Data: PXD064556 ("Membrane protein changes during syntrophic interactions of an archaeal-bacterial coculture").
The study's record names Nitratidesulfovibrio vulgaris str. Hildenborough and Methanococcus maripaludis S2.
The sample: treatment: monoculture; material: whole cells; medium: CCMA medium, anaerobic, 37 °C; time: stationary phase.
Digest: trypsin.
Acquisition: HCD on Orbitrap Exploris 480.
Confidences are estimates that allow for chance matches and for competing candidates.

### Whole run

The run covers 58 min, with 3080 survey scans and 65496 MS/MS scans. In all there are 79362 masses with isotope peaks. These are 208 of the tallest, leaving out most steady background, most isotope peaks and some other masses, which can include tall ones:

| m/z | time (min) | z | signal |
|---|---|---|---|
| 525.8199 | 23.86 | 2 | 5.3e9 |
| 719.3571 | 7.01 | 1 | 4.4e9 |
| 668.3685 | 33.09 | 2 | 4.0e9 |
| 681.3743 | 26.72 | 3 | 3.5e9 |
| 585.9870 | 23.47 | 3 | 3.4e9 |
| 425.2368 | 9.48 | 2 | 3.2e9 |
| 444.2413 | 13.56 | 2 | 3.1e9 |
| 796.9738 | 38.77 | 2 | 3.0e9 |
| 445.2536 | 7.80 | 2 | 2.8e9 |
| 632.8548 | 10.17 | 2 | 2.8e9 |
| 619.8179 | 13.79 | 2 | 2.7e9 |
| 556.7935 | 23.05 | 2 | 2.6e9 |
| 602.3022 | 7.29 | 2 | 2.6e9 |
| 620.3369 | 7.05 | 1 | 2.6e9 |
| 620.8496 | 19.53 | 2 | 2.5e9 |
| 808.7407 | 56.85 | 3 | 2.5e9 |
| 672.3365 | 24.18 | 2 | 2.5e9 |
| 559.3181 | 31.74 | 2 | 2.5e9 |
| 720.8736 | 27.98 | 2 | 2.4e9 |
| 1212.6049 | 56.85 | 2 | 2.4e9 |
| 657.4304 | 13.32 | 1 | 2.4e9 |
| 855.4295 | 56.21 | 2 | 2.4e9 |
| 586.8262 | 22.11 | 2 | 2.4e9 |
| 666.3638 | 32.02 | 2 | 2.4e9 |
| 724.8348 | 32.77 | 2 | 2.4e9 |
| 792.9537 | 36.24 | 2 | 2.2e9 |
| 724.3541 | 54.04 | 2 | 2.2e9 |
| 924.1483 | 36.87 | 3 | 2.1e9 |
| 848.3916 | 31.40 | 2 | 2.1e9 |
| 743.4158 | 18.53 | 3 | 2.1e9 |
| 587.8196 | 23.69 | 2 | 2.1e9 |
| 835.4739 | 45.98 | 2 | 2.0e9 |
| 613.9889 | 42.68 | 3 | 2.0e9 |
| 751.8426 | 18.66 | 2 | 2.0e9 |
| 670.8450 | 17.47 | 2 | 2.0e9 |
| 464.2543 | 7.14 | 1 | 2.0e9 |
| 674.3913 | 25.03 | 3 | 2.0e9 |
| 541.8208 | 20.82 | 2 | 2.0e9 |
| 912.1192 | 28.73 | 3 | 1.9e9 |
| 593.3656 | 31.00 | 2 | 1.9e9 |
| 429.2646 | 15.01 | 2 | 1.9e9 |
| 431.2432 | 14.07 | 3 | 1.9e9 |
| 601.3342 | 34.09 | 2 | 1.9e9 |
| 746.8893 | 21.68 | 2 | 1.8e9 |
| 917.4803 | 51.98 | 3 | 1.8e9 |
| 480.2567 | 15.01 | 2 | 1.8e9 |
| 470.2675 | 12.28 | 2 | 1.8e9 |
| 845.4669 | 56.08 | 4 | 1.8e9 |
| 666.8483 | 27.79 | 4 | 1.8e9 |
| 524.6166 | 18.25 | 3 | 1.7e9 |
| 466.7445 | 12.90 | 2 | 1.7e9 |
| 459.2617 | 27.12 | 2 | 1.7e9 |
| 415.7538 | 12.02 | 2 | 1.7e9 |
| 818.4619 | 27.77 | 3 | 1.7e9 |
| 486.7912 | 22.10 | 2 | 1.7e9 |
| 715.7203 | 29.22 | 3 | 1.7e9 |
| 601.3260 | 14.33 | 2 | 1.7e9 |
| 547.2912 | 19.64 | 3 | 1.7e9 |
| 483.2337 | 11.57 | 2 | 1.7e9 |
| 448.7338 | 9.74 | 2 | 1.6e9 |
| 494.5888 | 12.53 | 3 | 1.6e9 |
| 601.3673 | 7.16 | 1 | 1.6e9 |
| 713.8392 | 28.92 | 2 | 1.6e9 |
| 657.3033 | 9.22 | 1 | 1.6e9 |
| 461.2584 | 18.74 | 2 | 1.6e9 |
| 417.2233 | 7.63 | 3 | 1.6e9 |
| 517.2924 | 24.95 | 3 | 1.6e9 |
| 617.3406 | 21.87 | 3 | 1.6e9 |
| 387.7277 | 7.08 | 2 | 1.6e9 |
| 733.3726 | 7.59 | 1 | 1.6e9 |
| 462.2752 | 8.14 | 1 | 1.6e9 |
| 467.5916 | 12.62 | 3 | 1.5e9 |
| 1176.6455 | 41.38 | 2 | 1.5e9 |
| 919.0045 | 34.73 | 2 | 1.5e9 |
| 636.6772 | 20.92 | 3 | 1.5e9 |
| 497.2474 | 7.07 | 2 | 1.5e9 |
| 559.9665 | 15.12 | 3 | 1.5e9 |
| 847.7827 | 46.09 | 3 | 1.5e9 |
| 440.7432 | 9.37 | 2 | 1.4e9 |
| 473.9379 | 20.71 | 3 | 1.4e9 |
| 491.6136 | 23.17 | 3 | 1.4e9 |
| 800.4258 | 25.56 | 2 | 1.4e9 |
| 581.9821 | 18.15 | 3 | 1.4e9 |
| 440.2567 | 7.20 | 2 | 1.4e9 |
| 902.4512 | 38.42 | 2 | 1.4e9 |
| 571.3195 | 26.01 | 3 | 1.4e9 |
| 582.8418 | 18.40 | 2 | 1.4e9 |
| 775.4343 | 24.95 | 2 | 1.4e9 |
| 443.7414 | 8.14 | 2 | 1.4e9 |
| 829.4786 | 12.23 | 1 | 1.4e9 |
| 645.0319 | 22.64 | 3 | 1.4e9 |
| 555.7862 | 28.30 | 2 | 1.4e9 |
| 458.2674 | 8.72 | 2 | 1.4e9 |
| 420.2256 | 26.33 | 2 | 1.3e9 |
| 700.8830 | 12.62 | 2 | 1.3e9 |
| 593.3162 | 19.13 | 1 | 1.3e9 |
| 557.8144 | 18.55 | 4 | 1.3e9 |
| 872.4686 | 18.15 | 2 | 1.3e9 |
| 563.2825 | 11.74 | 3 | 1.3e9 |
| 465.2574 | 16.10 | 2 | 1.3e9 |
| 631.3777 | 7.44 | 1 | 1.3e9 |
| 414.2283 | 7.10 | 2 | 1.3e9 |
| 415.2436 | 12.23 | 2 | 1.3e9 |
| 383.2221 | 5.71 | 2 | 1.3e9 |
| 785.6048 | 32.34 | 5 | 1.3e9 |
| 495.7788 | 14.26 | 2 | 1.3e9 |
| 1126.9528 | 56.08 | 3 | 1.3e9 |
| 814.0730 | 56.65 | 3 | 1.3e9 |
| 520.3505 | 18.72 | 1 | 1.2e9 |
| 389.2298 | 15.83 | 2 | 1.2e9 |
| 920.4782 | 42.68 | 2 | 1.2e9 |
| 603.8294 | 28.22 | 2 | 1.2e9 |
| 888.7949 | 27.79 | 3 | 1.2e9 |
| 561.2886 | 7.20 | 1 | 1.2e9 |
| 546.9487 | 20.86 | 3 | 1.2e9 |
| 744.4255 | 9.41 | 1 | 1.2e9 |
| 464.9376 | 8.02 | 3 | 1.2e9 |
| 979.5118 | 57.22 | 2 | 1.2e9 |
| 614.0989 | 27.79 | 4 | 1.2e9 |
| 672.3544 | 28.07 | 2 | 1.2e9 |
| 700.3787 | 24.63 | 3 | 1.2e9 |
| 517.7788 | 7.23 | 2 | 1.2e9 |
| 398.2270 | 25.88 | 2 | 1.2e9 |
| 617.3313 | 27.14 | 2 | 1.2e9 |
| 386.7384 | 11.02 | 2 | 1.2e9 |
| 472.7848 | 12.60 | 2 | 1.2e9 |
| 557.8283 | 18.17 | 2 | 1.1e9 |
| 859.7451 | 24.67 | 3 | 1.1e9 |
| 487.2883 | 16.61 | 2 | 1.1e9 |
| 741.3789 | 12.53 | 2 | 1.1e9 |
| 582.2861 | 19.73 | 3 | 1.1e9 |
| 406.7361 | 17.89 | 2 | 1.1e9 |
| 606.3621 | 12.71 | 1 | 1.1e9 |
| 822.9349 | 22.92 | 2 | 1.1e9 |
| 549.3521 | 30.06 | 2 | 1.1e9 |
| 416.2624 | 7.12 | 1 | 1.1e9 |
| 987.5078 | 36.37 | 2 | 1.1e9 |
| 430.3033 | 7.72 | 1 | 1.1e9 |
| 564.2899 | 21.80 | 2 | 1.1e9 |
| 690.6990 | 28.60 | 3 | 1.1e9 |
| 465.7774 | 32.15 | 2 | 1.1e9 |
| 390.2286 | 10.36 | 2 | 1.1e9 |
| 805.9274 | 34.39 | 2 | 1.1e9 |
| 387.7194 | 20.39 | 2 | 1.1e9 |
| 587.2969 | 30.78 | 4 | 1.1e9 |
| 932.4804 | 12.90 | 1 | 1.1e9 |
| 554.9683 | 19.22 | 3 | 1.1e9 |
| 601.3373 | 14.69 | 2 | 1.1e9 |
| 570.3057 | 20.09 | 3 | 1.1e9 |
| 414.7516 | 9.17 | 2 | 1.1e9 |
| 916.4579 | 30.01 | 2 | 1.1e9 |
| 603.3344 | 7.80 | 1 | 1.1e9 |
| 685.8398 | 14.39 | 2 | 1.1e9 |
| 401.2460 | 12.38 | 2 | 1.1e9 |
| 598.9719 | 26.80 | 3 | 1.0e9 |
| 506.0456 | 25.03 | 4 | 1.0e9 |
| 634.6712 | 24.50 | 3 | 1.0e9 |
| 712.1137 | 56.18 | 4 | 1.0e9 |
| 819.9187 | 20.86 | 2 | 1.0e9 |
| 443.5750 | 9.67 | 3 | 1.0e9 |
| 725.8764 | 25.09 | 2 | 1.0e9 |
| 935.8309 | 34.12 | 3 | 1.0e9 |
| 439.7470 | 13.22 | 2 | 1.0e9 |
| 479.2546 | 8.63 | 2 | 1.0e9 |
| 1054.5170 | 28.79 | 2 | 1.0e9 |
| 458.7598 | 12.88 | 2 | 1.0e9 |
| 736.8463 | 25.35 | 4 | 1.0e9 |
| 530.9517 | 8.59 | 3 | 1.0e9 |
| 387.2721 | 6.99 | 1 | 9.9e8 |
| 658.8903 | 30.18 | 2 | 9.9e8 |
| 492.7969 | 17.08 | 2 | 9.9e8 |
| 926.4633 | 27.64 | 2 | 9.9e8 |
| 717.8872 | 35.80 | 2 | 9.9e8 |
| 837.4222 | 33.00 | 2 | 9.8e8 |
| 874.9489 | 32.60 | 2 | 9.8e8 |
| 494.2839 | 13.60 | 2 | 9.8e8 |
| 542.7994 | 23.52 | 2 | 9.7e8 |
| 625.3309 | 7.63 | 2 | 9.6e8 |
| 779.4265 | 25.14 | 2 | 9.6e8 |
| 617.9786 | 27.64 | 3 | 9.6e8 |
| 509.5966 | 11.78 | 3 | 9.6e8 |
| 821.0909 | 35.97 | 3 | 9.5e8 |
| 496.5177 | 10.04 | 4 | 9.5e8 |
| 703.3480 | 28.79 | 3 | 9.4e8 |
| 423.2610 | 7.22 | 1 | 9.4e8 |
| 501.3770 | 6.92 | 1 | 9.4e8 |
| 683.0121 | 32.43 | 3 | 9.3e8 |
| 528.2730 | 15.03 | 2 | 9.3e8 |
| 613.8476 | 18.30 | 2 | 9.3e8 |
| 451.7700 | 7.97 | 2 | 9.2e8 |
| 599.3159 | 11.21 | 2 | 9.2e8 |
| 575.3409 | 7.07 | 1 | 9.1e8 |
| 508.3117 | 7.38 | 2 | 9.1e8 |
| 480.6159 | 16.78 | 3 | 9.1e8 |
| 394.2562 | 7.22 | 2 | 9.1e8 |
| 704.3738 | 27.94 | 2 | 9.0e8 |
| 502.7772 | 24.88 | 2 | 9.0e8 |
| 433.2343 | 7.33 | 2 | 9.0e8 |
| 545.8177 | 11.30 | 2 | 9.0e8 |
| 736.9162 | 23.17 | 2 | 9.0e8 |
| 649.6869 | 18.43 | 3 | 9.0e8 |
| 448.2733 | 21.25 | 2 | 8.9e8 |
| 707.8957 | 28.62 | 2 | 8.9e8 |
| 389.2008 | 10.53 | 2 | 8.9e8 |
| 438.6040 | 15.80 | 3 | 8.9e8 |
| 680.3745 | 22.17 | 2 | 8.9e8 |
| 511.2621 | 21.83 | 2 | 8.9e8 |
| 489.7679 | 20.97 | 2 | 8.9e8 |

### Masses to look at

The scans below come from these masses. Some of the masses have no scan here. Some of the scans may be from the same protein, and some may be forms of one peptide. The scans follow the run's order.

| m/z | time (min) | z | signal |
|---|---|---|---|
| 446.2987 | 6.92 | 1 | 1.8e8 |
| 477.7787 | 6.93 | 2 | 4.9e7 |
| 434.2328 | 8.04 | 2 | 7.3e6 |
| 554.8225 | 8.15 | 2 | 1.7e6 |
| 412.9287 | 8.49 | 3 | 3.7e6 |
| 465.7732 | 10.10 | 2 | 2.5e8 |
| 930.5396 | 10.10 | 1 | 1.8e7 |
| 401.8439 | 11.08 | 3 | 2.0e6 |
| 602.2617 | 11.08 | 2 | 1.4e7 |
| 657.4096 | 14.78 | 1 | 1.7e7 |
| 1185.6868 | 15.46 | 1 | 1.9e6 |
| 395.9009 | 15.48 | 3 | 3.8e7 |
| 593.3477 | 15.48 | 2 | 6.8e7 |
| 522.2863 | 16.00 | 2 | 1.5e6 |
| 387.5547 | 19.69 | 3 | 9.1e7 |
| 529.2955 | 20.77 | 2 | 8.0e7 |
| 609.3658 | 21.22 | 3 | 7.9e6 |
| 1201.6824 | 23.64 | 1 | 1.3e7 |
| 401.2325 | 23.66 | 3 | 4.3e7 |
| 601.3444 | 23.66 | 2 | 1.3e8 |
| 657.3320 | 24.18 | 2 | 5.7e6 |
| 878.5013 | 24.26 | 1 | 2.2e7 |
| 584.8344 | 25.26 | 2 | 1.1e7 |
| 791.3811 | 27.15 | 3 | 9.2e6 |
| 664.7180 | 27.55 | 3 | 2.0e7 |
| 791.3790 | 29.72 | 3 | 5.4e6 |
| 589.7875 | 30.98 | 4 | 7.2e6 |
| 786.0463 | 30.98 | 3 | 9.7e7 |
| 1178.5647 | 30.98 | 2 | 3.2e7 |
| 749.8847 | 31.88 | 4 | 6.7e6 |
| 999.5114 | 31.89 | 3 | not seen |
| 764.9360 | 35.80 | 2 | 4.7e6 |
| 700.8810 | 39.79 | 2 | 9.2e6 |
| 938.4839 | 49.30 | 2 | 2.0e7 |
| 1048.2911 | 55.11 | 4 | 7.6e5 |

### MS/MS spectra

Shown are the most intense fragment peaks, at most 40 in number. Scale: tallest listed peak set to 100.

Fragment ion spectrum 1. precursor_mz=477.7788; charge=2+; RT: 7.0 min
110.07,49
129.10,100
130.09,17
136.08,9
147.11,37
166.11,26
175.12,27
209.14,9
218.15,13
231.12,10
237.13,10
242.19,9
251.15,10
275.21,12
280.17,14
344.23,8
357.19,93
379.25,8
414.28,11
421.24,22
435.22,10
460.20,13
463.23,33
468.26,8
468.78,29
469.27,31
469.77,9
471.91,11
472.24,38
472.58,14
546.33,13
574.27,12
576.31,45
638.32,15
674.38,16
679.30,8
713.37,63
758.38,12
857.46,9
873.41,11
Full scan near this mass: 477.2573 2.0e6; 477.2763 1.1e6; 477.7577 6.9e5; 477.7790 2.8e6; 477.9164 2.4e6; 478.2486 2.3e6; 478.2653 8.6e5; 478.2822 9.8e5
Interpretation: IKHISSNR
Match confidence: 0.85
Lower-ranked matches: another sequence or form (prob. 0.15)
Protein: Large ribosomal subunit protein uL22 (rpl22, P62649)
Ions assigned: 357.19 is y6++, 713.37 is y6+, 110.07 is imm(H), 576.31 is y5+, 463.23 is y4+, 468.78 is parent-H2O++, 175.12 is y1+, 421.24 is y7++, 251.15 is internal HI, 242.19 is b2+, 379.25 is b3+

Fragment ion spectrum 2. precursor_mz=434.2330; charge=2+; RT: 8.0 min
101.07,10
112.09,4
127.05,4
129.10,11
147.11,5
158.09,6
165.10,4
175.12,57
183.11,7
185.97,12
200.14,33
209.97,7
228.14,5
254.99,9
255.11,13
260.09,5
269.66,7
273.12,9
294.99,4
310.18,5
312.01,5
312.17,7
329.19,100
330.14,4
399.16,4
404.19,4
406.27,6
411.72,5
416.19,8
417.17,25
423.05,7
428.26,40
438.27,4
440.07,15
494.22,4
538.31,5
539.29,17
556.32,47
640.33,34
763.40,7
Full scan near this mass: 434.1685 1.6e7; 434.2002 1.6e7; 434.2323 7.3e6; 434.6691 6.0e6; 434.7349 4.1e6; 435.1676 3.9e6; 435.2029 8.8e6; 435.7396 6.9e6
Interpretation: NISDKYK
Match confidence: 0.95
Lower-ranked matches: n/a
Protein: ATP-grasp domain-containing protein (MMP0035, Q6M182)
Ions assigned: 640.33 is y5+, 200.14 is a2+, 129.10 is y1-H2O+, 147.11 is y1+, 228.14 is b2+, 310.18 is y2+, 438.27 is y3+

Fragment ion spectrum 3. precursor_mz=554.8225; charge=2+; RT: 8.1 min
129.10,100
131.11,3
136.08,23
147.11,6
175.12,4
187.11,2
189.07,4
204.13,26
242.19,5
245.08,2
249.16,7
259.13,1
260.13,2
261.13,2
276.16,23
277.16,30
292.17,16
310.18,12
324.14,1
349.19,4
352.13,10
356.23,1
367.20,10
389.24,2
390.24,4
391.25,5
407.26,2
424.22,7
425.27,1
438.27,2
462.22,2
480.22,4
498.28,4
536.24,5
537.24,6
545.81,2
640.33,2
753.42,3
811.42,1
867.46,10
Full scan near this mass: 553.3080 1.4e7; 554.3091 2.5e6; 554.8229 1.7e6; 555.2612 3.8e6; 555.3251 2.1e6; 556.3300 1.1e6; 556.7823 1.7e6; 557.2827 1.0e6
Relative to scan 2, the neutral mass is about 241.18 Da heavier. Shared peaks include that scan's y1+, y2+, y3+ and y5+.
Interpretation: IKNISDKYK
Match confidence: 0.99
Lower-ranked matches: n/a
Protein: ATP-grasp domain-containing protein (MMP0035, Q6M182)
Ions assigned: 129.10 is y1-H2O+, 136.08 is imm(Y), 292.17 is y2-H2O+, 310.18 is y2+, 867.46 is y7+, 147.11 is y1+, 242.19 is b2+, 498.28 is y8++, 753.42 is y6+, 640.33 is y5+, 438.27 is y3+, 356.23 is b3+

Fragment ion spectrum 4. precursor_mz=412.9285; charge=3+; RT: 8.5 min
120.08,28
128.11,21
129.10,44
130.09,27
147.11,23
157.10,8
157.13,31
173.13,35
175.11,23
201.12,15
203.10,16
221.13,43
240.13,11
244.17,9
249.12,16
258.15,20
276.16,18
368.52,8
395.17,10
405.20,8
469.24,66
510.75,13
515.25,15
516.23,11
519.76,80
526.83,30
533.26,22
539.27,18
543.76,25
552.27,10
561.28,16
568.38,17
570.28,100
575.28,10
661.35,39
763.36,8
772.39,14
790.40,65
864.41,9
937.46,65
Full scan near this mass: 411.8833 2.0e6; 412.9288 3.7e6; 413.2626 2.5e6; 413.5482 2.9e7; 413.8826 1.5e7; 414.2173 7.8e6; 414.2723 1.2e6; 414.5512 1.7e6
Interpretation: AILENKPVKPK
Match confidence: 0.90
Lower-ranked matches: n/a
Protein: ATP-grasp domain-containing protein (MMP0035, Q6M182)
Ions assigned: 129.10 is y1-H2O+, 157.13 is a2+, 526.83 is y9++, 130.09 is y1-NH3+, 147.11 is y1+, 568.38 is y5+, 244.17 is y2+
Likely also present: VTTFEKQEEK/3 at m/z 413.55, with 201.12 is b2+, 276.16 is y2+, 405.20 is y3+, 533.26 is y4+, 661.35 is y5+, 790.40 is y6+, 937.46 is y7+

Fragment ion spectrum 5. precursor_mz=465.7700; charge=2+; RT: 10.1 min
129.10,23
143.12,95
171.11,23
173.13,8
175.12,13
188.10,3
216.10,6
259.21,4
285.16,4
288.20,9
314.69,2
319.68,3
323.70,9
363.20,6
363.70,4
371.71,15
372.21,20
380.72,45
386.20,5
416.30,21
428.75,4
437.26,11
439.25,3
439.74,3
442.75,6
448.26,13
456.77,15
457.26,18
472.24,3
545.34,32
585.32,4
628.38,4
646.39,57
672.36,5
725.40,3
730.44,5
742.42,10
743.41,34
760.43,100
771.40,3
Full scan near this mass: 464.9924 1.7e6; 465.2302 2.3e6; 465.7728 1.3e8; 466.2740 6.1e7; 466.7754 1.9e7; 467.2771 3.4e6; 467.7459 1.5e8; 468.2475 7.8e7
Interpretation: GLNTEKLR
Match confidence: 0.90
Lower-ranked matches: n/a
Protein: Large ribosomal subunit protein uL22 (rpl22, P62649)
Ions assigned: 760.43 is y6+, 143.12 is a2+, 646.39 is y5+, 380.72 is y6++, 743.41 is y6-NH3+, 545.34 is y4+, 171.11 is b2+, 416.30 is y3+, 372.21 is y6-NH3++, 457.26 is parent-NH3++, 371.71 is y6-H2O++, 456.77 is parent-H2O++, 175.12 is y1+, 437.26 is y7++, 742.42 is y6-H2O+, 323.70 is y5++, 288.20 is y2+, 216.10 is internal NT, 386.20 is b4+, 285.16 is b3+, 428.75 is y7-NH3++, 628.38 is y5-H2O+, 188.10 is internal NT-CO, 314.69 is y5-H2O++

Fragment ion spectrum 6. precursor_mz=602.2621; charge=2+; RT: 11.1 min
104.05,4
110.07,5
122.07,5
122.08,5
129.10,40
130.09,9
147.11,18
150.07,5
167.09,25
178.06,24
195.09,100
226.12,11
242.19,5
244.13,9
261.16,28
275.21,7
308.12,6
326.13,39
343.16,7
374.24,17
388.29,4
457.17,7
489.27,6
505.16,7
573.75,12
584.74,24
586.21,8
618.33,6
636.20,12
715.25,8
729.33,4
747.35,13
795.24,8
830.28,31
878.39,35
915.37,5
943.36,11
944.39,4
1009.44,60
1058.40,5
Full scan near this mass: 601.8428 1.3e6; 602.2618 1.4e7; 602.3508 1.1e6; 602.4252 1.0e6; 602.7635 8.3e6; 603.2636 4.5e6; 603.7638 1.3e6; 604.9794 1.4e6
Interpretation: GHMMEEDINK
Match confidence: 0.99
Lower-ranked matches: n/a
Protein: MIP18 family-like domain-containing protein (MMP1615, Q6LWU1)
Ions assigned: 195.09 is b2+, 1009.44 is y8+, 129.10 is y1-H2O+, 326.13 is b3+, 878.39 is y7+, 830.28 is b7+, 261.16 is y2+, 167.09 is a2+, 147.11 is y1+, 374.24 is y3+, 747.35 is y6+, 573.75 is y9++, 943.36 is b8+, 244.13 is y2-NH3+, 130.09 is y1-NH3+, 715.25 is b6+, 586.21 is b5+, 343.16 is internal DIN, 457.17 is b4+, 505.16 is internal MEED, 489.27 is y4+, 308.12 is b3-H2O+, 110.07 is imm(H), 915.37 is a8+, 104.05 is imm(M)

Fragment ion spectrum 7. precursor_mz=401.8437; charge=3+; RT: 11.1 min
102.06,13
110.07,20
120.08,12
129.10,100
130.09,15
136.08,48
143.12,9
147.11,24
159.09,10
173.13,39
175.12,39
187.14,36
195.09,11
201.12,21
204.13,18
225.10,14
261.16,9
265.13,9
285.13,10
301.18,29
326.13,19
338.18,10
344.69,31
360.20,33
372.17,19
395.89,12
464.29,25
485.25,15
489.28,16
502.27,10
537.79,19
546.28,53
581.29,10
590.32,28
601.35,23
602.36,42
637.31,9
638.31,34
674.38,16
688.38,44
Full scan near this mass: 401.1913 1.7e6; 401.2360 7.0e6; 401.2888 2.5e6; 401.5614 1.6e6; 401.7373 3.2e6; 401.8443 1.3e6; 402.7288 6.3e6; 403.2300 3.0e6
The same neutral mass as scan 6, at another charge and at about the same time. Recurring here: scan 6's b2+, b3+, y1+ and y2+.
Interpretation: GHMMEEDINK
Match confidence: 0.90
Lower-ranked matches: n/a
Protein: MIP18 family-like domain-containing protein (MMP1615, Q6LWU1)
Ions assigned: 129.10 is y1-H2O+, 147.11 is y1+, 110.07 is imm(H), 326.13 is b3+, 130.09 is y1-NH3+, 102.06 is imm(E), 195.09 is b2+, 261.16 is y2+
Likely also present: ISHFIGK/2 at m/z 401.24, with 201.12 is b2+, 204.13 is y2+, 338.18 is b3+, 464.29 is y4+, 485.25 is b4+, 601.35 is y5+, 688.38 is y6+

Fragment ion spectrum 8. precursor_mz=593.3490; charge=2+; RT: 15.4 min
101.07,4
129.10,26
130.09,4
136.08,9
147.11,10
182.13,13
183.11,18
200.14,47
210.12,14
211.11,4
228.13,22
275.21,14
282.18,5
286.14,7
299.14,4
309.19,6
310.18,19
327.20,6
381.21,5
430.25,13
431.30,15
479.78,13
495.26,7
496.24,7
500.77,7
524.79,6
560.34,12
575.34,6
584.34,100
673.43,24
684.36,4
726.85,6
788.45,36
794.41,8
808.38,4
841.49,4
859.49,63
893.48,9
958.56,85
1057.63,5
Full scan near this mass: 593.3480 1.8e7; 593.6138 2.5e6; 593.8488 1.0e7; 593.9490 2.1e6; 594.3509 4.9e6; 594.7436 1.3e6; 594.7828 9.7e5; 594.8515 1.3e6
Interpretation: QVVADLEGVKK
Match confidence: 0.99
Lower-ranked matches: n/a
Protein: MIP18 family-like domain-containing protein (MMP1615, Q6LWU1)
Ions assigned: 584.34 is parent-H2O++, 958.56 is y9+, 859.49 is y8+, 200.14 is a2+, 788.45 is y7+, 129.10 is y1-H2O+, 673.43 is y6+, 228.13 is b2+, 310.18 is b3-NH3+, 431.30 is y4+, 210.12 is b2-H2O+, 275.21 is y2+, 430.25 is y8++, 479.78 is y9++, 560.34 is y5+, 147.11 is y1+, 893.48 is b9-H2O+, 794.41 is b8-H2O+, 496.24 is b5-NH3+, 286.14 is internal VAD, 495.26 is b5-H2O+, 309.19 is b3-H2O+, 327.20 is b3+, 1057.63 is y10+, 381.21 is b4-NH3+, 101.07 is a1+, 211.11 is b2-NH3+, 841.49 is y8-H2O+, 130.09 is y1-NH3+

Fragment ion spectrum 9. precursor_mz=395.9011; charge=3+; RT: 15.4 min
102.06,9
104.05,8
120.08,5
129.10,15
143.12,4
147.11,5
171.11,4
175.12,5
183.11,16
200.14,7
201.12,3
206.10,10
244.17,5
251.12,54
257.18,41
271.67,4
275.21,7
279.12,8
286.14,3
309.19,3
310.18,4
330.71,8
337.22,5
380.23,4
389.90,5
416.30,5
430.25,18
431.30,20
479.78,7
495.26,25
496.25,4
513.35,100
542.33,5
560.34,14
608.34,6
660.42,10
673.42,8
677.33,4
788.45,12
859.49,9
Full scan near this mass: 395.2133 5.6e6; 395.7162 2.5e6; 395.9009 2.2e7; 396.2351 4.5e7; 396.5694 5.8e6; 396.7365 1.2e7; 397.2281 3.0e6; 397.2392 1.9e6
The same neutral mass as scan 8, at another charge and at about the same time. Shared peaks include that scan's y2+, y4+, y5+, y6+, y7+, y8+, y8++ and y9++.
Interpretation: QVVADLEGVKK
Match confidence: 0.99
Lower-ranked matches: n/a
Protein: MIP18 family-like domain-containing protein (MMP1615, Q6LWU1)
Ions assigned: 495.26 is b5-H2O+, 431.30 is y4+, 430.25 is y8++, 129.10 is y1-H2O+, 560.34 is y5+, 788.45 is y7+, 859.49 is y8+, 102.06 is imm(E), 673.42 is y6+, 479.78 is y9++, 275.21 is y2+, 200.14 is a2+, 608.34 is b6-H2O+, 542.33 is y5-H2O+, 389.90 is parent-H2O+++, 337.22 is y6++, 147.11 is y1+, 380.23 is b4-H2O+, 271.67 is y5-H2O++, 310.18 is b3-NH3+, 309.19 is b3-H2O+, 286.14 is internal VAD

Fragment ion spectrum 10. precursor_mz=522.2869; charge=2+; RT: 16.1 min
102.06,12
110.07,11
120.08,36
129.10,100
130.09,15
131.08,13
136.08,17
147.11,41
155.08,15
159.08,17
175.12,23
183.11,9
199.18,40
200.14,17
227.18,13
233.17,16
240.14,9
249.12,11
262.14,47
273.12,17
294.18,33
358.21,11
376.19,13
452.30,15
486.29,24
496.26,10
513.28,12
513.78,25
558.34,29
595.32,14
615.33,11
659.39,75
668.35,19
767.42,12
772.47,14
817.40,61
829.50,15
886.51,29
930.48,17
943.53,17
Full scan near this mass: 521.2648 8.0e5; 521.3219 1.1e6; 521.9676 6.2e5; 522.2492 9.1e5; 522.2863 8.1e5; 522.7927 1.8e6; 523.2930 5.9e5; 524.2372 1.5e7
Interpretation: ILSDEPIEK
Match confidence: 0.90
Lower-ranked matches: n/a
Protein: MIP18 family-like domain-containing protein (MMP1615, Q6LWU1)
Ions assigned: 129.10 is y1-H2O+, 817.40 is y7+, 147.11 is y1+, 199.18 is a2+, 486.29 is y4+, 930.48 is y8+, 130.09 is y1-NH3+, 227.18 is b2+, 513.28 is parent-H2O++, 102.06 is imm(E), 615.33 is y5+

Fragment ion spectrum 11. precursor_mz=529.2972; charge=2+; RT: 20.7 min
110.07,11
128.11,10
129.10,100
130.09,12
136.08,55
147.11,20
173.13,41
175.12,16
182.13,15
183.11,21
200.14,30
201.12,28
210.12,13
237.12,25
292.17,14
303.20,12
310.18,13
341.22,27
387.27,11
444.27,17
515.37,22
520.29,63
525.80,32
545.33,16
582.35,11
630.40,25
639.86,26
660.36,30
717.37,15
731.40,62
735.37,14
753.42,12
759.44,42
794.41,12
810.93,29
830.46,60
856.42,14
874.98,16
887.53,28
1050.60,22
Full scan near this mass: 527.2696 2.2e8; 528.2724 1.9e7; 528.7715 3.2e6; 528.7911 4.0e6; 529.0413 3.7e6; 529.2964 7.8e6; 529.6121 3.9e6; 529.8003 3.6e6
Against scan 9, the neutral mass is about 128.10 Da lighter. Recurring here: that scan's y1+. Moved by the same mass: that scan's y4+ to 303.20 (y3+ here), y6+ to 545.33 (y5+ here), y7+ to 660.36 (y6+ here), y8+ to 731.40 (y7+ here).
Interpretation: QVVADLEGVK
Match confidence: 0.99
Lower-ranked matches: n/a
Protein: MIP18 family-like domain-containing protein (MMP1615, Q6LWU1)
Ions assigned: 129.10 is y1-H2O+, 520.29 is parent-H2O++, 731.40 is y7+, 830.46 is y8+, 200.14 is a2+, 660.36 is y6+, 147.11 is y1+, 545.33 is y5+, 310.18 is b3-NH3+, 210.12 is b2-H2O+, 794.41 is b8-H2O+, 303.20 is y3+, 130.09 is y1-NH3+
Likely also present: VTYKDAGVDIYKEDKVIR/4 at m/z 528.79, with 175.12 is y1+, 201.12 is b2+, 387.27 is y3+, 515.37 is y4+, 630.40 is y5+, 735.37 is b7+, 759.44 is y6+, 887.53 is y7+, 1050.60 is y8+

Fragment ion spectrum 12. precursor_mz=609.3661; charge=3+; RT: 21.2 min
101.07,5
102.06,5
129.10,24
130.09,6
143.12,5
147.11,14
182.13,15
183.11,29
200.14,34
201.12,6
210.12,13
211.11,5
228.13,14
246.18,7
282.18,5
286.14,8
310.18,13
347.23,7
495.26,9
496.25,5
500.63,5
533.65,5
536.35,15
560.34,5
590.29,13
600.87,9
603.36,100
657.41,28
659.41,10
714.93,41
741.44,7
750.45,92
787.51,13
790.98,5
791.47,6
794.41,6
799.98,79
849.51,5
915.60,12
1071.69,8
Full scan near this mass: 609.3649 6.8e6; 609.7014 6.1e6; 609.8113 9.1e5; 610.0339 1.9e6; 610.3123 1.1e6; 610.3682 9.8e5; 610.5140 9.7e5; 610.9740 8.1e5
Relative to scan 8, the neutral mass is about 640.39 Da heavier. The peaks in common include scan 8's b2+ and y1+. Moved by the same mass, divided by the ion's charge: scan 8's y2+ to 915.60 (y8+ here), y4+ to 1071.69 (y10+ here), y8++ to 750.45 (y14++ here), y9++ to 799.98 (y15++ here).
Interpretation: QVVADLEGVKKVNVTVK
Match confidence: 0.99
Lower-ranked matches: n/a
Protein: MIP18 family-like domain-containing protein (MMP1615, Q6LWU1)
Ions assigned: 603.36 is parent-H2O+++, 750.45 is y14++, 799.98 is y15++, 714.93 is y13++, 200.14 is a2+, 183.11 is internal VT-H2O, 657.41 is y12++, 129.10 is y1-H2O+, 536.35 is y10++, 147.11 is y1+, 228.13 is b2+, 210.12 is b2-H2O+, 787.51 is y7+, 310.18 is b3-NH3+, 915.60 is y8+, 659.41 is y6+, 600.87 is y11++, 495.26 is b5-H2O+, 1071.69 is y10+, 286.14 is internal VAD, 246.18 is y2+, 741.44 is y14-H2O++, 347.23 is y3+, 130.09 is y1-NH3+, 794.41 is b8-H2O+, 791.47 is y15-NH3++, 201.12 is internal VT, 101.07 is a1+, 500.63 is y14+++, 560.34 is y5+, 211.11 is b2-NH3+, 533.65 is y15+++, 849.51 is y16++, 102.06 is imm(E), 790.98 is y15-H2O++

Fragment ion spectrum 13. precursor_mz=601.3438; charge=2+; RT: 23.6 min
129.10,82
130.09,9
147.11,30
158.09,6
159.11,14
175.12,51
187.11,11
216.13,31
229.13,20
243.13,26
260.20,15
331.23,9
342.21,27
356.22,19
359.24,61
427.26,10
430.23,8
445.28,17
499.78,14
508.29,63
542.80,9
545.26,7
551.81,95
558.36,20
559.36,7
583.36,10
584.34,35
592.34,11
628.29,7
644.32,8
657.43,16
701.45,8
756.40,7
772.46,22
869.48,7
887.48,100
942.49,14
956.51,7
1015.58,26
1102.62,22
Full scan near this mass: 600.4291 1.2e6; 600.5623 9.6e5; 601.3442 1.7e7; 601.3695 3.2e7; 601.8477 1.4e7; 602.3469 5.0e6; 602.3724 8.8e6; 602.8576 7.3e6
Interpretation: VSKDDVLNALK
Match confidence: 0.99
Lower-ranked matches: n/a
Protein: MIP18 family-like domain-containing protein (MMP1615, Q6LWU1)
Ions assigned: 887.48 is y8+, 551.81 is y10++, 129.10 is y1-H2O+, 508.29 is y9++, 216.13 is internal SK, 147.11 is y1+, 1015.58 is y9+, 1102.62 is y10+, 772.46 is y7+, 558.36 is y5+, 445.28 is y4+, 657.43 is y6+, 260.20 is y2+, 942.49 is b9+, 499.78 is y9-NH3++, 159.11 is a2+, 187.11 is b2+, 592.34 is parent-H2O++, 130.09 is y1-NH3+, 331.23 is y3+, 542.80 is y10-H2O++, 644.32 is b6+, 430.23 is b4+, 545.26 is b5+, 869.48 is y8-H2O+

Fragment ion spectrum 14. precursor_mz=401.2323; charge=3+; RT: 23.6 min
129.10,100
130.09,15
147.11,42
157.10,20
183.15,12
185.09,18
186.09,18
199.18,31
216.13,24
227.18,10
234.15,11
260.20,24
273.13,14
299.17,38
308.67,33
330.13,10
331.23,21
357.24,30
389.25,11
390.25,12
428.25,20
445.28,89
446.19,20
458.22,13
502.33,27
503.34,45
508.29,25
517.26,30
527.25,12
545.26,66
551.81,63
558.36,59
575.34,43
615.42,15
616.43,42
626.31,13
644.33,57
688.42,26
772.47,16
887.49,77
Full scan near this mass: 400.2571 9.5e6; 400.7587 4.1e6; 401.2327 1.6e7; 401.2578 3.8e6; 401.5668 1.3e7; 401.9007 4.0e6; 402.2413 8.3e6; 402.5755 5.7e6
Same neutral mass as scan 13, at another charge and at about the same time. Recurring here: that scan's y1+, y2+, y3+, y4+, y5+, y8+, y9++ and y10++.
Interpretation: VSKDDVLNALK
Match confidence: 0.99
Lower-ranked matches: n/a
Protein: MIP18 family-like domain-containing protein (MMP1615, Q6LWU1)
Ions assigned: 129.10 is y1-H2O+, 445.28 is y4+, 887.49 is y8+, 545.26 is b5+, 551.81 is y10++, 558.36 is y5+, 644.33 is b6+, 147.11 is y1+, 299.17 is internal LNA, 517.26 is a5+, 508.29 is y9++, 216.13 is internal SK, 260.20 is y2+, 331.23 is y3+, 428.25 is y4-NH3+, 446.19 is internal SKDD, 186.09 is internal NA, 130.09 is y1-NH3+, 273.13 is b5++, 626.31 is b6-H2O+, 458.22 is internal KDDV, 527.25 is b5-H2O+, 330.13 is internal DDV

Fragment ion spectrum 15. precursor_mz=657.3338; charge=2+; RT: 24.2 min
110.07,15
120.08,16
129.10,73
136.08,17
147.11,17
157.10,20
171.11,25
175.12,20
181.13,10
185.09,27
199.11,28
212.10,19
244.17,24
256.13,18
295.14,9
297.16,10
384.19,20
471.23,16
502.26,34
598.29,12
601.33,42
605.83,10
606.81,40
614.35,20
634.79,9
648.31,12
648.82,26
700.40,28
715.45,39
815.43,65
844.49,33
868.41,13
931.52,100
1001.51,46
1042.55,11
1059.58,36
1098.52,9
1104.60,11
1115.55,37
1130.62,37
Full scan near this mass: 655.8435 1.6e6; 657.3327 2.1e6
Interpretation: TPNWDVVGNSPK
Match confidence: 0.99
Lower-ranked matches: n/a
Protein: ATP-grasp domain-containing protein (MMP0035, Q6M182)
Ions assigned: 129.10 is y1-H2O+, 815.43 is y8+, 1001.51 is y9+, 601.33 is y6+, 606.81 is y11++, 1115.55 is y10+, 502.26 is y5+, 199.11 is b2+, 700.40 is y7+, 185.09 is internal SP, 171.11 is a2+, 244.17 is y2+, 157.10 is internal VG, 212.10 is internal PN, 147.11 is y1+, 598.29 is y11-NH3++, 1098.52 is y10-NH3+, 295.14 is b3-H2O+

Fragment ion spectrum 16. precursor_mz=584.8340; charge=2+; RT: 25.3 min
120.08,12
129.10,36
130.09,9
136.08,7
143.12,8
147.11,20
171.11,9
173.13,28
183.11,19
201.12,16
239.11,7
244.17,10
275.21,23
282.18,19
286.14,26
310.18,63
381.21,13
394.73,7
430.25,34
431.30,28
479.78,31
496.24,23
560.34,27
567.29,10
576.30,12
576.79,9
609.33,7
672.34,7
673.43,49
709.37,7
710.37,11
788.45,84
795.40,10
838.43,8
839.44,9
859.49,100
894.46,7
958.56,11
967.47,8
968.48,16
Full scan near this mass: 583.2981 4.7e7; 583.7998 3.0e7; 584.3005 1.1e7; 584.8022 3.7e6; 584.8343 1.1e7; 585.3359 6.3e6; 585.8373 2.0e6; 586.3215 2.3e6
Against scan 9, this peptide measures about 17.03 Da lighter. Shared peaks include scan 9's y2+, y4+, y5+, y6+, y7+, y8+, y8++ and y9++.
Interpretation: [-17.0265]-QVVADLEGVKK
Match confidence: 0.99
Lower-ranked matches: n/a
Protein: MIP18 family-like domain-containing protein (MMP1615, Q6LWU1)
Ions assigned: 859.49 is y8+, 788.45 is y7+, 310.18 is b3+, 673.43 is y6+, 129.10 is y1-H2O+, 430.25 is y8++, 479.78 is y9++, 431.30 is y4+, 560.34 is y5+, 286.14 is internal VAD, 496.24 is b5+, 275.21 is y2+, 147.11 is y1+, 183.11 is a2+, 282.18 is a3+, 381.21 is b4+, 958.56 is y9+, 795.40 is b8+, 130.09 is y1-NH3+, 171.11 is internal VA, 143.12 is internal VA-CO, 394.73 is y7++, 894.46 is b9+, 609.33 is b6+

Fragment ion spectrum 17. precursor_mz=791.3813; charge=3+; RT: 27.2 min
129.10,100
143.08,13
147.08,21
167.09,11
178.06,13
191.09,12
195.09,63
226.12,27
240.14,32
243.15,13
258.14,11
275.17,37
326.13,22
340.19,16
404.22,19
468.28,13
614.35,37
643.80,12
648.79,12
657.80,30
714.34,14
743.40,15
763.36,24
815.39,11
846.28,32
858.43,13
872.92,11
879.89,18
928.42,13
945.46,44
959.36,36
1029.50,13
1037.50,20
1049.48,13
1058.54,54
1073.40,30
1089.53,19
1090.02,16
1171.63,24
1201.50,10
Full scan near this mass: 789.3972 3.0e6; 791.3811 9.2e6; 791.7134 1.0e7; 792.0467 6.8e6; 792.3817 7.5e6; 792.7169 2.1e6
Interpretation: GHMM[+15.9949]EEDINKILSDEPIEKQ
Match confidence: 0.95
Lower-ranked matches: n/a
Protein: MIP18 family-like domain-containing protein (MMP1615, Q6LWU1)
Ions assigned: 195.09 is b2+, 1058.54 is y9+, 945.46 is y8+, 614.35 is y5+, 275.17 is y2+, 959.36 is b8+, 846.28 is b7+, 657.80 is b11++, 1073.40 is b9+, 1171.63 is y10+, 326.13 is b3+, 147.08 is y1+, 1089.53 is y18++, 404.22 is y3+, 879.89 is b15++, 340.19 is internal EPI, 743.40 is y6+, 714.34 is b12++, 468.28 is internal PIEK, 858.43 is y7+, 928.42 is b16++, 243.15 is internal NK, 1049.48 is b18++, 648.79 is b11-H2O++, 258.14 is y2-NH3+, 167.09 is a2+, 1201.50 is b10+

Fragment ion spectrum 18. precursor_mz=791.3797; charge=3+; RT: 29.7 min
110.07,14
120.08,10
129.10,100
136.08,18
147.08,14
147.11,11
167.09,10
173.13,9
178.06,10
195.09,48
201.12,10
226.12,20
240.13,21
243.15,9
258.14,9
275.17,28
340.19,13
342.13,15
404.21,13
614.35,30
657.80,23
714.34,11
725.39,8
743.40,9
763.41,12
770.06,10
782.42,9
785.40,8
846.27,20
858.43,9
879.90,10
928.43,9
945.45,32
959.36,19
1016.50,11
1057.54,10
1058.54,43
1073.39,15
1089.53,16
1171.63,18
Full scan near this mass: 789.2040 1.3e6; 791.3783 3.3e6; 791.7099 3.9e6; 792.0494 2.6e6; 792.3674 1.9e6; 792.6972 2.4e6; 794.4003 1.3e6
The same precursor as scan 17, but 3 min later. A modification may sit on another residue here, which would move the fragments between the two sites. The peaks in common include that scan's y3+, y5+, y6+, y7+, y8+, y9+, y10+ and y18++.
Interpretation: GHM[+15.9949]MEEDINKILSDEPIEKQ
Match confidence: 0.90
Lower-ranked matches: GHMM[+15.9949]EEDINKILSDEPIEKQ (prob. 0.10)
Localization is not certain.
Protein: MIP18 family-like domain-containing protein (MMP1615, Q6LWU1)
Ions assigned (first sequence): 195.09 is b2+, 1058.54 is y9+, 945.45 is y8+, 614.35 is y5+, 275.17 is y2+, 657.80 is b11++, 846.27 is b7+, 959.36 is b8+, 1171.63 is y10+, 1089.53 is y18++, 1073.39 is b9+, 342.13 is b3+, 147.08 is y1+, 110.07 is imm(H), 404.21 is y3+, 340.19 is internal EPI, 714.34 is b12++, 879.90 is b15++, 167.09 is a2+, 201.12 is internal LS, 258.14 is y2-NH3+, 243.15 is internal NK, 173.13 is internal LS-CO, 743.40 is y6+, 858.43 is y7+, 725.39 is y6-H2O+

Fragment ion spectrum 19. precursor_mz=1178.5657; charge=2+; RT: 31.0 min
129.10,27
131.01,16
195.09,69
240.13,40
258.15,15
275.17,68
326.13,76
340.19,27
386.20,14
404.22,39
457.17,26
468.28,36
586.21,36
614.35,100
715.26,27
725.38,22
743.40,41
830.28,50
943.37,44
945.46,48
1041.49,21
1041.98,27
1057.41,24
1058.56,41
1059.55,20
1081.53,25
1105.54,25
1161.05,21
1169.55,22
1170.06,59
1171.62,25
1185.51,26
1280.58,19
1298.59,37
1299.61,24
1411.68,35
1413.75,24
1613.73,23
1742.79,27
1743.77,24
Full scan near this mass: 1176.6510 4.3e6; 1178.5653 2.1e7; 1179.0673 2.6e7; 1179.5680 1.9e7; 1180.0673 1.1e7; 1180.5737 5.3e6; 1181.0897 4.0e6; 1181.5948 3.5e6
Against scan 18, this peptide measures about 16.00 Da lighter. The peaks in common include scan 18's b2+, y2+, y3+, y5+, y6+, y8+ and y10+. Moved by the same mass, divided by the ion's charge: scan 18's b3+ to 326.13, b7+ to 830.28, b8+ to 943.37, b9+ to 1057.41, y18++ to 1081.53.
Interpretation: GHMMEEDINKILSDEPIEKQ
Match confidence: 0.99
Lower-ranked matches: n/a
Protein: MIP18 family-like domain-containing protein (MMP1615, Q6LWU1)
Ions assigned: 614.35 is y5+, 326.13 is b3+, 195.09 is b2+, 275.17 is y2+, 1170.06 is parent-NH3++, 830.28 is b7+, 945.46 is y8+, 943.37 is b8+, 743.40 is y6+, 404.22 is y3+, 1298.59 is b11+, 468.28 is internal PIEK, 586.21 is b5+, 1411.68 is b12+, 715.26 is b6+, 1742.79 is b15+, 340.19 is internal EPI, 457.17 is b4+, 1185.51 is b10+, 1081.53 is y18++, 1171.62 is y10+, 1105.54 is b19++, 1057.41 is b9+, 1613.73 is b14+, 1169.55 is parent-H2O++, 725.38 is y6-H2O+, 1280.58 is b11-H2O+, 258.15 is y2-NH3+, 386.20 is y3-H2O+

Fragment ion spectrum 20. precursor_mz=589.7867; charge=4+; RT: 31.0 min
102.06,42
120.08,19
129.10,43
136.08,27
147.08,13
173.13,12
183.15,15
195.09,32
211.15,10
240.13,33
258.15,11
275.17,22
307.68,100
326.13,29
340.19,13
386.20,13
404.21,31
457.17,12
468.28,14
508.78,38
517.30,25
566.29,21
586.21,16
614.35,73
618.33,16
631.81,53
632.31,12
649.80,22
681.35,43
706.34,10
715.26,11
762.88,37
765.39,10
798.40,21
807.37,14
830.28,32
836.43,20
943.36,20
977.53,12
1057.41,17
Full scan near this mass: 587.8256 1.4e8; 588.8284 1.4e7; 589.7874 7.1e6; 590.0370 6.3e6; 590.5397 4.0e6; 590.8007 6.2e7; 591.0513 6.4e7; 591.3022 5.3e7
The same neutral mass as scan 19, at another charge and at about the same time. Shared peaks include that scan's b5+, b6+, b7+, b8+, b9+, y2+, y3+ and y5+.
Interpretation: GHMMEEDINKILSDEPIEKQ
Match confidence: 0.99
Lower-ranked matches: n/a
Protein: MIP18 family-like domain-containing protein (MMP1615, Q6LWU1)
Ions assigned: 307.68 is y5++, 614.35 is y5+, 102.06 is imm(E), 830.28 is b7+, 195.09 is b2+, 404.21 is y3+, 326.13 is b3+, 517.30 is y4+, 649.80 is b11++, 275.17 is y2+, 943.36 is b8+, 1057.41 is b9+, 586.21 is b5+, 183.15 is internal PI-CO, 468.28 is internal PIEK, 807.37 is b14++, 147.08 is y1+, 386.20 is y3-H2O+, 340.19 is internal EPI, 457.17 is b4+, 715.26 is b6+, 258.15 is y2-NH3+, 211.15 is internal PI, 706.34 is b12++

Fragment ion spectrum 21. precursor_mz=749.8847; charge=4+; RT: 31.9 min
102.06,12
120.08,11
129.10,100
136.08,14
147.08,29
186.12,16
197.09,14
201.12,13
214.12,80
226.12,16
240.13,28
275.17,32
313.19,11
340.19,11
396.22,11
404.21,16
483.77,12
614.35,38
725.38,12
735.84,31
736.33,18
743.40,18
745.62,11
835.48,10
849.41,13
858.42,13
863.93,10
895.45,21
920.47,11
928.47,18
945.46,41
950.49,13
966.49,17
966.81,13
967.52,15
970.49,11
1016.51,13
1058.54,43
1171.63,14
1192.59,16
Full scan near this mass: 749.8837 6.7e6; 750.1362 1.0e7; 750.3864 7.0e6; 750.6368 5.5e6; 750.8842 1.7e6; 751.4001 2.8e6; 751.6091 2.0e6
Relative to scan 20, the neutral mass is about 640.39 Da heavier. The peaks in common include that scan's y1+, y2+, y3+ and y5+. Shifted by that mass: scan 20's b2+ to 835.48 (b8+ here).
Interpretation: VNVTVKGHMMEEDINKILSDEPIEKQ
Match confidence: 0.99
Lower-ranked matches: n/a
Protein: MIP18 family-like domain-containing protein (MMP1615, Q6LWU1)
Ions assigned: 214.12 is b2+, 1058.54 is y9+, 945.46 is y8+, 614.35 is y5+, 275.17 is y2+, 735.84 is b13++, 147.08 is y1+, 895.45 is y23+++, 743.40 is y6+, 928.47 is y24+++, 966.49 is y25+++, 186.12 is a2+, 404.21 is y3+, 197.09 is b2-NH3+, 1171.63 is y10+, 858.42 is y7+, 201.12 is internal VT, 849.41 is b15++, 950.49 is y16++, 483.77 is b9++, 725.38 is y6-H2O+, 102.06 is imm(E), 313.19 is b3+, 340.19 is internal EPI, 396.22 is b4-H2O+, 745.62 is parent-NH3++++, 835.48 is b8+

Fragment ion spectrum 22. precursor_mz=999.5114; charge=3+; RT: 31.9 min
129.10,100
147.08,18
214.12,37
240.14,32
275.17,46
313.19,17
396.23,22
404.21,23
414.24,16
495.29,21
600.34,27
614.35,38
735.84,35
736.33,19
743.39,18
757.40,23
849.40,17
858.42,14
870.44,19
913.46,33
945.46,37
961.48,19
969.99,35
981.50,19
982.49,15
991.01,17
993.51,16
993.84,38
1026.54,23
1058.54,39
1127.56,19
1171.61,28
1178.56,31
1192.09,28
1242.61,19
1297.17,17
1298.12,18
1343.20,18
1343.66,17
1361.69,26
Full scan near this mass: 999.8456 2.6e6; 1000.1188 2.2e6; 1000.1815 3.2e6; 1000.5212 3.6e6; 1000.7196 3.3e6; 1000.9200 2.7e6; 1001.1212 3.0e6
The same neutral mass as scan 21, in a different charge state and at about the same time. Shared peaks include scan 21's y2+, y3+, y5+, y6+, y7+, y8+, y9+ and y10+.
Interpretation: VNVTVKGHMMEEDINKILSDEPIEKQ
Match confidence: 0.99
Lower-ranked matches: n/a
Protein: MIP18 family-like domain-containing protein (MMP1615, Q6LWU1)
Ions assigned: 275.17 is y2+, 1058.54 is y9+, 993.84 is parent-NH3+++, 614.35 is y5+, 214.12 is b2+, 945.46 is y8+, 969.99 is b17++, 735.84 is b13++, 913.46 is b16++, 1178.56 is y20++, 1192.09 is b21++, 1171.61 is y10+, 1361.69 is b24++, 404.21 is y3+, 1026.54 is b18++, 396.23 is b4-H2O+, 495.29 is b5-H2O+, 961.48 is b17-NH3++, 1242.61 is y21++, 1127.56 is b20++, 743.39 is y6+, 147.08 is y1+, 313.19 is b3+, 849.40 is b15++, 1297.17 is b23++, 414.24 is b4+, 993.51 is parent-H2O+++, 858.42 is y7+

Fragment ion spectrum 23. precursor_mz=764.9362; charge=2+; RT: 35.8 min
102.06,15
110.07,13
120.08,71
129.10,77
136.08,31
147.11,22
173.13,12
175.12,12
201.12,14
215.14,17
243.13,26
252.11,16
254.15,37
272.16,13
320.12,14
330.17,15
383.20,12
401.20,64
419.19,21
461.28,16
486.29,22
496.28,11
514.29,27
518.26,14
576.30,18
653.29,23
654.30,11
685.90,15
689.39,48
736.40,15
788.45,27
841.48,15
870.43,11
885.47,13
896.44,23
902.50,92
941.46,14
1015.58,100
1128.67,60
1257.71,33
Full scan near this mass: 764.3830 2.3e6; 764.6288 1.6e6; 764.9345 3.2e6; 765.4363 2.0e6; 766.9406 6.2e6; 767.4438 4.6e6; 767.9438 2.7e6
Interpretation: ASLEILNVLDN[+0.9840]AKK
Match confidence: 0.95
Lower-ranked matches: n/a
Protein: Large ribosomal subunit protein uL22 (rpl22, P62649)
Ions assigned: 1015.58 is y9+, 902.50 is y8+, 129.10 is y1-H2O+, 401.20 is b4+, 1128.67 is y10+, 689.39 is y6+, 254.15 is b3-H2O+, 1257.71 is y11+, 514.29 is b5+, 788.45 is y7+, 243.13 is internal LE, 486.29 is a5+, 147.11 is y1+, 576.30 is y5+, 215.14 is internal LE-CO, 461.28 is y4+, 685.90 is y12++, 330.17 is internal SLE, 102.06 is imm(E), 201.12 is internal SL, 272.16 is b3+, 885.47 is y8-NH3+, 173.13 is internal SL-CO, 383.20 is b4-H2O+, 496.28 is b5-H2O+

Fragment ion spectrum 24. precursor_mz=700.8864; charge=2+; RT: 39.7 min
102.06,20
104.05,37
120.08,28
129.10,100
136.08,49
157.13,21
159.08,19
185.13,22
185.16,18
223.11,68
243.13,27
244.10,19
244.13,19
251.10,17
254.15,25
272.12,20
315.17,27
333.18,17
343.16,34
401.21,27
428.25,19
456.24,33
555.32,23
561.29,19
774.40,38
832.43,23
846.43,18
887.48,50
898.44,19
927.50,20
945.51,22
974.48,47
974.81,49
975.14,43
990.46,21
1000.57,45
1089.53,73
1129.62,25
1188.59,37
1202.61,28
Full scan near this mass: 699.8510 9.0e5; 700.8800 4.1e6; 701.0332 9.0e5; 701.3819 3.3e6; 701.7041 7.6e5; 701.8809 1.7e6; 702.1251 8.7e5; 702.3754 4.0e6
Against scan 23, the neutral mass is about 128.10 Da lighter. Shared peaks include that scan's b4+. Moved by the same mass: scan 23's y4+ to 333.18 (y3+ here), y6+ to 561.29 (y5+ here), y8+ to 774.40 (y7+ here), y9+ to 887.48 (y8+ here), y10+ to 1000.57 (y9+ here).
Interpretation: ASLEILNVLDN[+0.9840]AK
Match confidence: 0.90
Lower-ranked matches: n/a
Protein: Large ribosomal subunit protein uL22 (rpl22, P62649)
Ions assigned: 129.10 is y1-H2O+, 887.48 is y8+, 1000.57 is y9+, 774.40 is y7+, 315.17 is y3-H2O+, 401.21 is b4+, 1129.62 is y10+, 254.15 is b3-H2O+, 102.06 is imm(E), 561.29 is y5+, 159.08 is b2+, 333.18 is y3+

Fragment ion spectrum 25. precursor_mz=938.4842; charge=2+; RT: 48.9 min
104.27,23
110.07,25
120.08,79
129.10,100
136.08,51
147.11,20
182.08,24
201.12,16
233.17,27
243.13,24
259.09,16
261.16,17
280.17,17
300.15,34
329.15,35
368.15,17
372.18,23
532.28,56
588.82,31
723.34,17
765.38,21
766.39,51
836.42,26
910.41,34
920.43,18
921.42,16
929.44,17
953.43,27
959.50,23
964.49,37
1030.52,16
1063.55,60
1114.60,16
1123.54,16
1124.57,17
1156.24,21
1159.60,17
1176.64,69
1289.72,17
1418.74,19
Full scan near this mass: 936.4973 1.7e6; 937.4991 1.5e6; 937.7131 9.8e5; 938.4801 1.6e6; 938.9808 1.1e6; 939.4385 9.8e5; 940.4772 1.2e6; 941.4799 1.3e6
Interpretation: NQETIHIQVILEEFY
Match confidence: 0.99
Lower-ranked matches: n/a
Protein: Large ribosomal subunit protein uL22 (rpl22, P62649)
Ions assigned: 120.08 is imm(F), 1176.64 is b10+, 1063.55 is b9+, 532.28 is b9++, 136.08 is imm(Y), 964.49 is b8+, 329.15 is y2+, 588.82 is b10++, 836.42 is b7+, 110.07 is imm(H), 243.13 is internal LE, 182.08 is y1+, 372.18 is internal LEE, 1159.60 is b10-NH3+, 723.34 is b6+, 1289.72 is b11+, 259.09 is internal EE

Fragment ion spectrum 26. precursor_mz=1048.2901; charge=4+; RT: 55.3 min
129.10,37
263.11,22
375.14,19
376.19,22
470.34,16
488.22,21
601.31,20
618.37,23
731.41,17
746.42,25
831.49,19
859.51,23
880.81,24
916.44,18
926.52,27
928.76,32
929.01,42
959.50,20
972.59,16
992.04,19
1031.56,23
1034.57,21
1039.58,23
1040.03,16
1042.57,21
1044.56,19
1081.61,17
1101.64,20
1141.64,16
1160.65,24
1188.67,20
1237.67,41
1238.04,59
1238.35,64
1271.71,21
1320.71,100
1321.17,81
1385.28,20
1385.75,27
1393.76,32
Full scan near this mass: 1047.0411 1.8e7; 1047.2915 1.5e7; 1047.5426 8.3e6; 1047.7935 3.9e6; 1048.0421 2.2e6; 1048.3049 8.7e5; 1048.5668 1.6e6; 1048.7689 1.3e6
Interpretation: unassigned

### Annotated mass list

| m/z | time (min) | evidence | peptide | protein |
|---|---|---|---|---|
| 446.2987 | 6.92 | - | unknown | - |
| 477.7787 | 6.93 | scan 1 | IKHISSNR | rpl22 |
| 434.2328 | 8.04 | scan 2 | NISDKYK | ATP-grasp domain-containing protein (Q6M182) |
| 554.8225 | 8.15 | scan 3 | IKNISDKYK | ATP-grasp domain-containing protein (Q6M182) |
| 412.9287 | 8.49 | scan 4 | AILENKPVKPK | ATP-grasp domain-containing protein (Q6M182) |
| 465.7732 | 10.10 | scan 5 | GLNTEKLR | rpl22 |
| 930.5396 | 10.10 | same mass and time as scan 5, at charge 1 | GLNTEKLR | rpl22 |
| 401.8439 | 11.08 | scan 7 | GHMMEEDINK | MIP18 family-like domain-containing protein (Q6LWU1) |
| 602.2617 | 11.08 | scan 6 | GHMMEEDINK | MIP18 family-like domain-containing protein (Q6LWU1) |
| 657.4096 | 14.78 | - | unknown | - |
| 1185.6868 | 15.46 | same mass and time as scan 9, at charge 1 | QVVADLEGVKK | MIP18 family-like domain-containing protein (Q6LWU1) |
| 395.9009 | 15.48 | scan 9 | QVVADLEGVKK | MIP18 family-like domain-containing protein (Q6LWU1) |
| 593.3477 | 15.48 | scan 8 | QVVADLEGVKK | MIP18 family-like domain-containing protein (Q6LWU1) |
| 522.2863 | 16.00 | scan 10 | ILSDEPIEK | MIP18 family-like domain-containing protein (Q6LWU1) |
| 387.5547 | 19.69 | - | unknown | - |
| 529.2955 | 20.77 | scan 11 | QVVADLEGVK | MIP18 family-like domain-containing protein (Q6LWU1) |
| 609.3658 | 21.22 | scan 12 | QVVADLEGVKKVNVTVK | MIP18 family-like domain-containing protein (Q6LWU1) |
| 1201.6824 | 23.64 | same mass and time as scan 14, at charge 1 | VSKDDVLNALK | MIP18 family-like domain-containing protein (Q6LWU1) |
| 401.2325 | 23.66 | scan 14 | VSKDDVLNALK | MIP18 family-like domain-containing protein (Q6LWU1) |
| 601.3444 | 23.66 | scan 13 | VSKDDVLNALK | MIP18 family-like domain-containing protein (Q6LWU1) |
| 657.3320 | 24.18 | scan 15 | TPNWDVVGNSPK | ATP-grasp domain-containing protein (Q6M182) |
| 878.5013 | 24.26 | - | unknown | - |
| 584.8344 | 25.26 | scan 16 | [-17.0265]-QVVADLEGVKK | MIP18 family-like domain-containing protein (Q6LWU1) |
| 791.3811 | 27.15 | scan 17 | GHMM[+15.9949]EEDINKILSDEPIEKQ | MIP18 family-like domain-containing protein (Q6LWU1) |
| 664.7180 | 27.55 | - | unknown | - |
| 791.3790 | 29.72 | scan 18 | GHM[+15.9949]MEEDINKILSDEPIEKQ (site uncertain) | MIP18 family-like domain-containing protein (Q6LWU1) |
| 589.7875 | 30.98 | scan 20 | GHMMEEDINKILSDEPIEKQ | MIP18 family-like domain-containing protein (Q6LWU1) |
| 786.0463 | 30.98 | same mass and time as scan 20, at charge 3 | GHMMEEDINKILSDEPIEKQ | MIP18 family-like domain-containing protein (Q6LWU1) |
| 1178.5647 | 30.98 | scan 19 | GHMMEEDINKILSDEPIEKQ | MIP18 family-like domain-containing protein (Q6LWU1) |
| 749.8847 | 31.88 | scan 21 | VNVTVKGHMMEEDINKILSDEPIEKQ | MIP18 family-like domain-containing protein (Q6LWU1) |
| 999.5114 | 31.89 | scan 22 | VNVTVKGHMMEEDINKILSDEPIEKQ | MIP18 family-like domain-containing protein (Q6LWU1) |
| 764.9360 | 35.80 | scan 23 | ASLEILNVLDN[+0.9840]AKK | rpl22 |
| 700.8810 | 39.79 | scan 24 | ASLEILNVLDN[+0.9840]AK | rpl22 |
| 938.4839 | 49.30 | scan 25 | NQETIHIQVILEEFY | rpl22 |
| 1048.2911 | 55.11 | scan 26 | unknown | - |

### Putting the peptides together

- Scans 1, 5, 23, 24 and 25: 5 peptides of Large ribosomal subunit protein uL22 (rpl22, P62649). These scans cover residues 86-99, 105-120 and 139-153 of its 153 residues.
- Scans 2, 3, 4 and 15: 4 peptides of ATP-grasp domain-containing protein (MMP0035, Q6M182). These scans cover residues 89-100, 102-110 and 277-287 of its 349 residues.
- Scans 6, 7, 8, 9, 10, 11, 12, 13, 14, 16, 17, 18, 19, 20, 21 and 22: 8 peptides of MIP18 family-like domain-containing protein (MMP1615, Q6LWU1). These scans cover residues 2-12 and 63-99 of its 99 residues.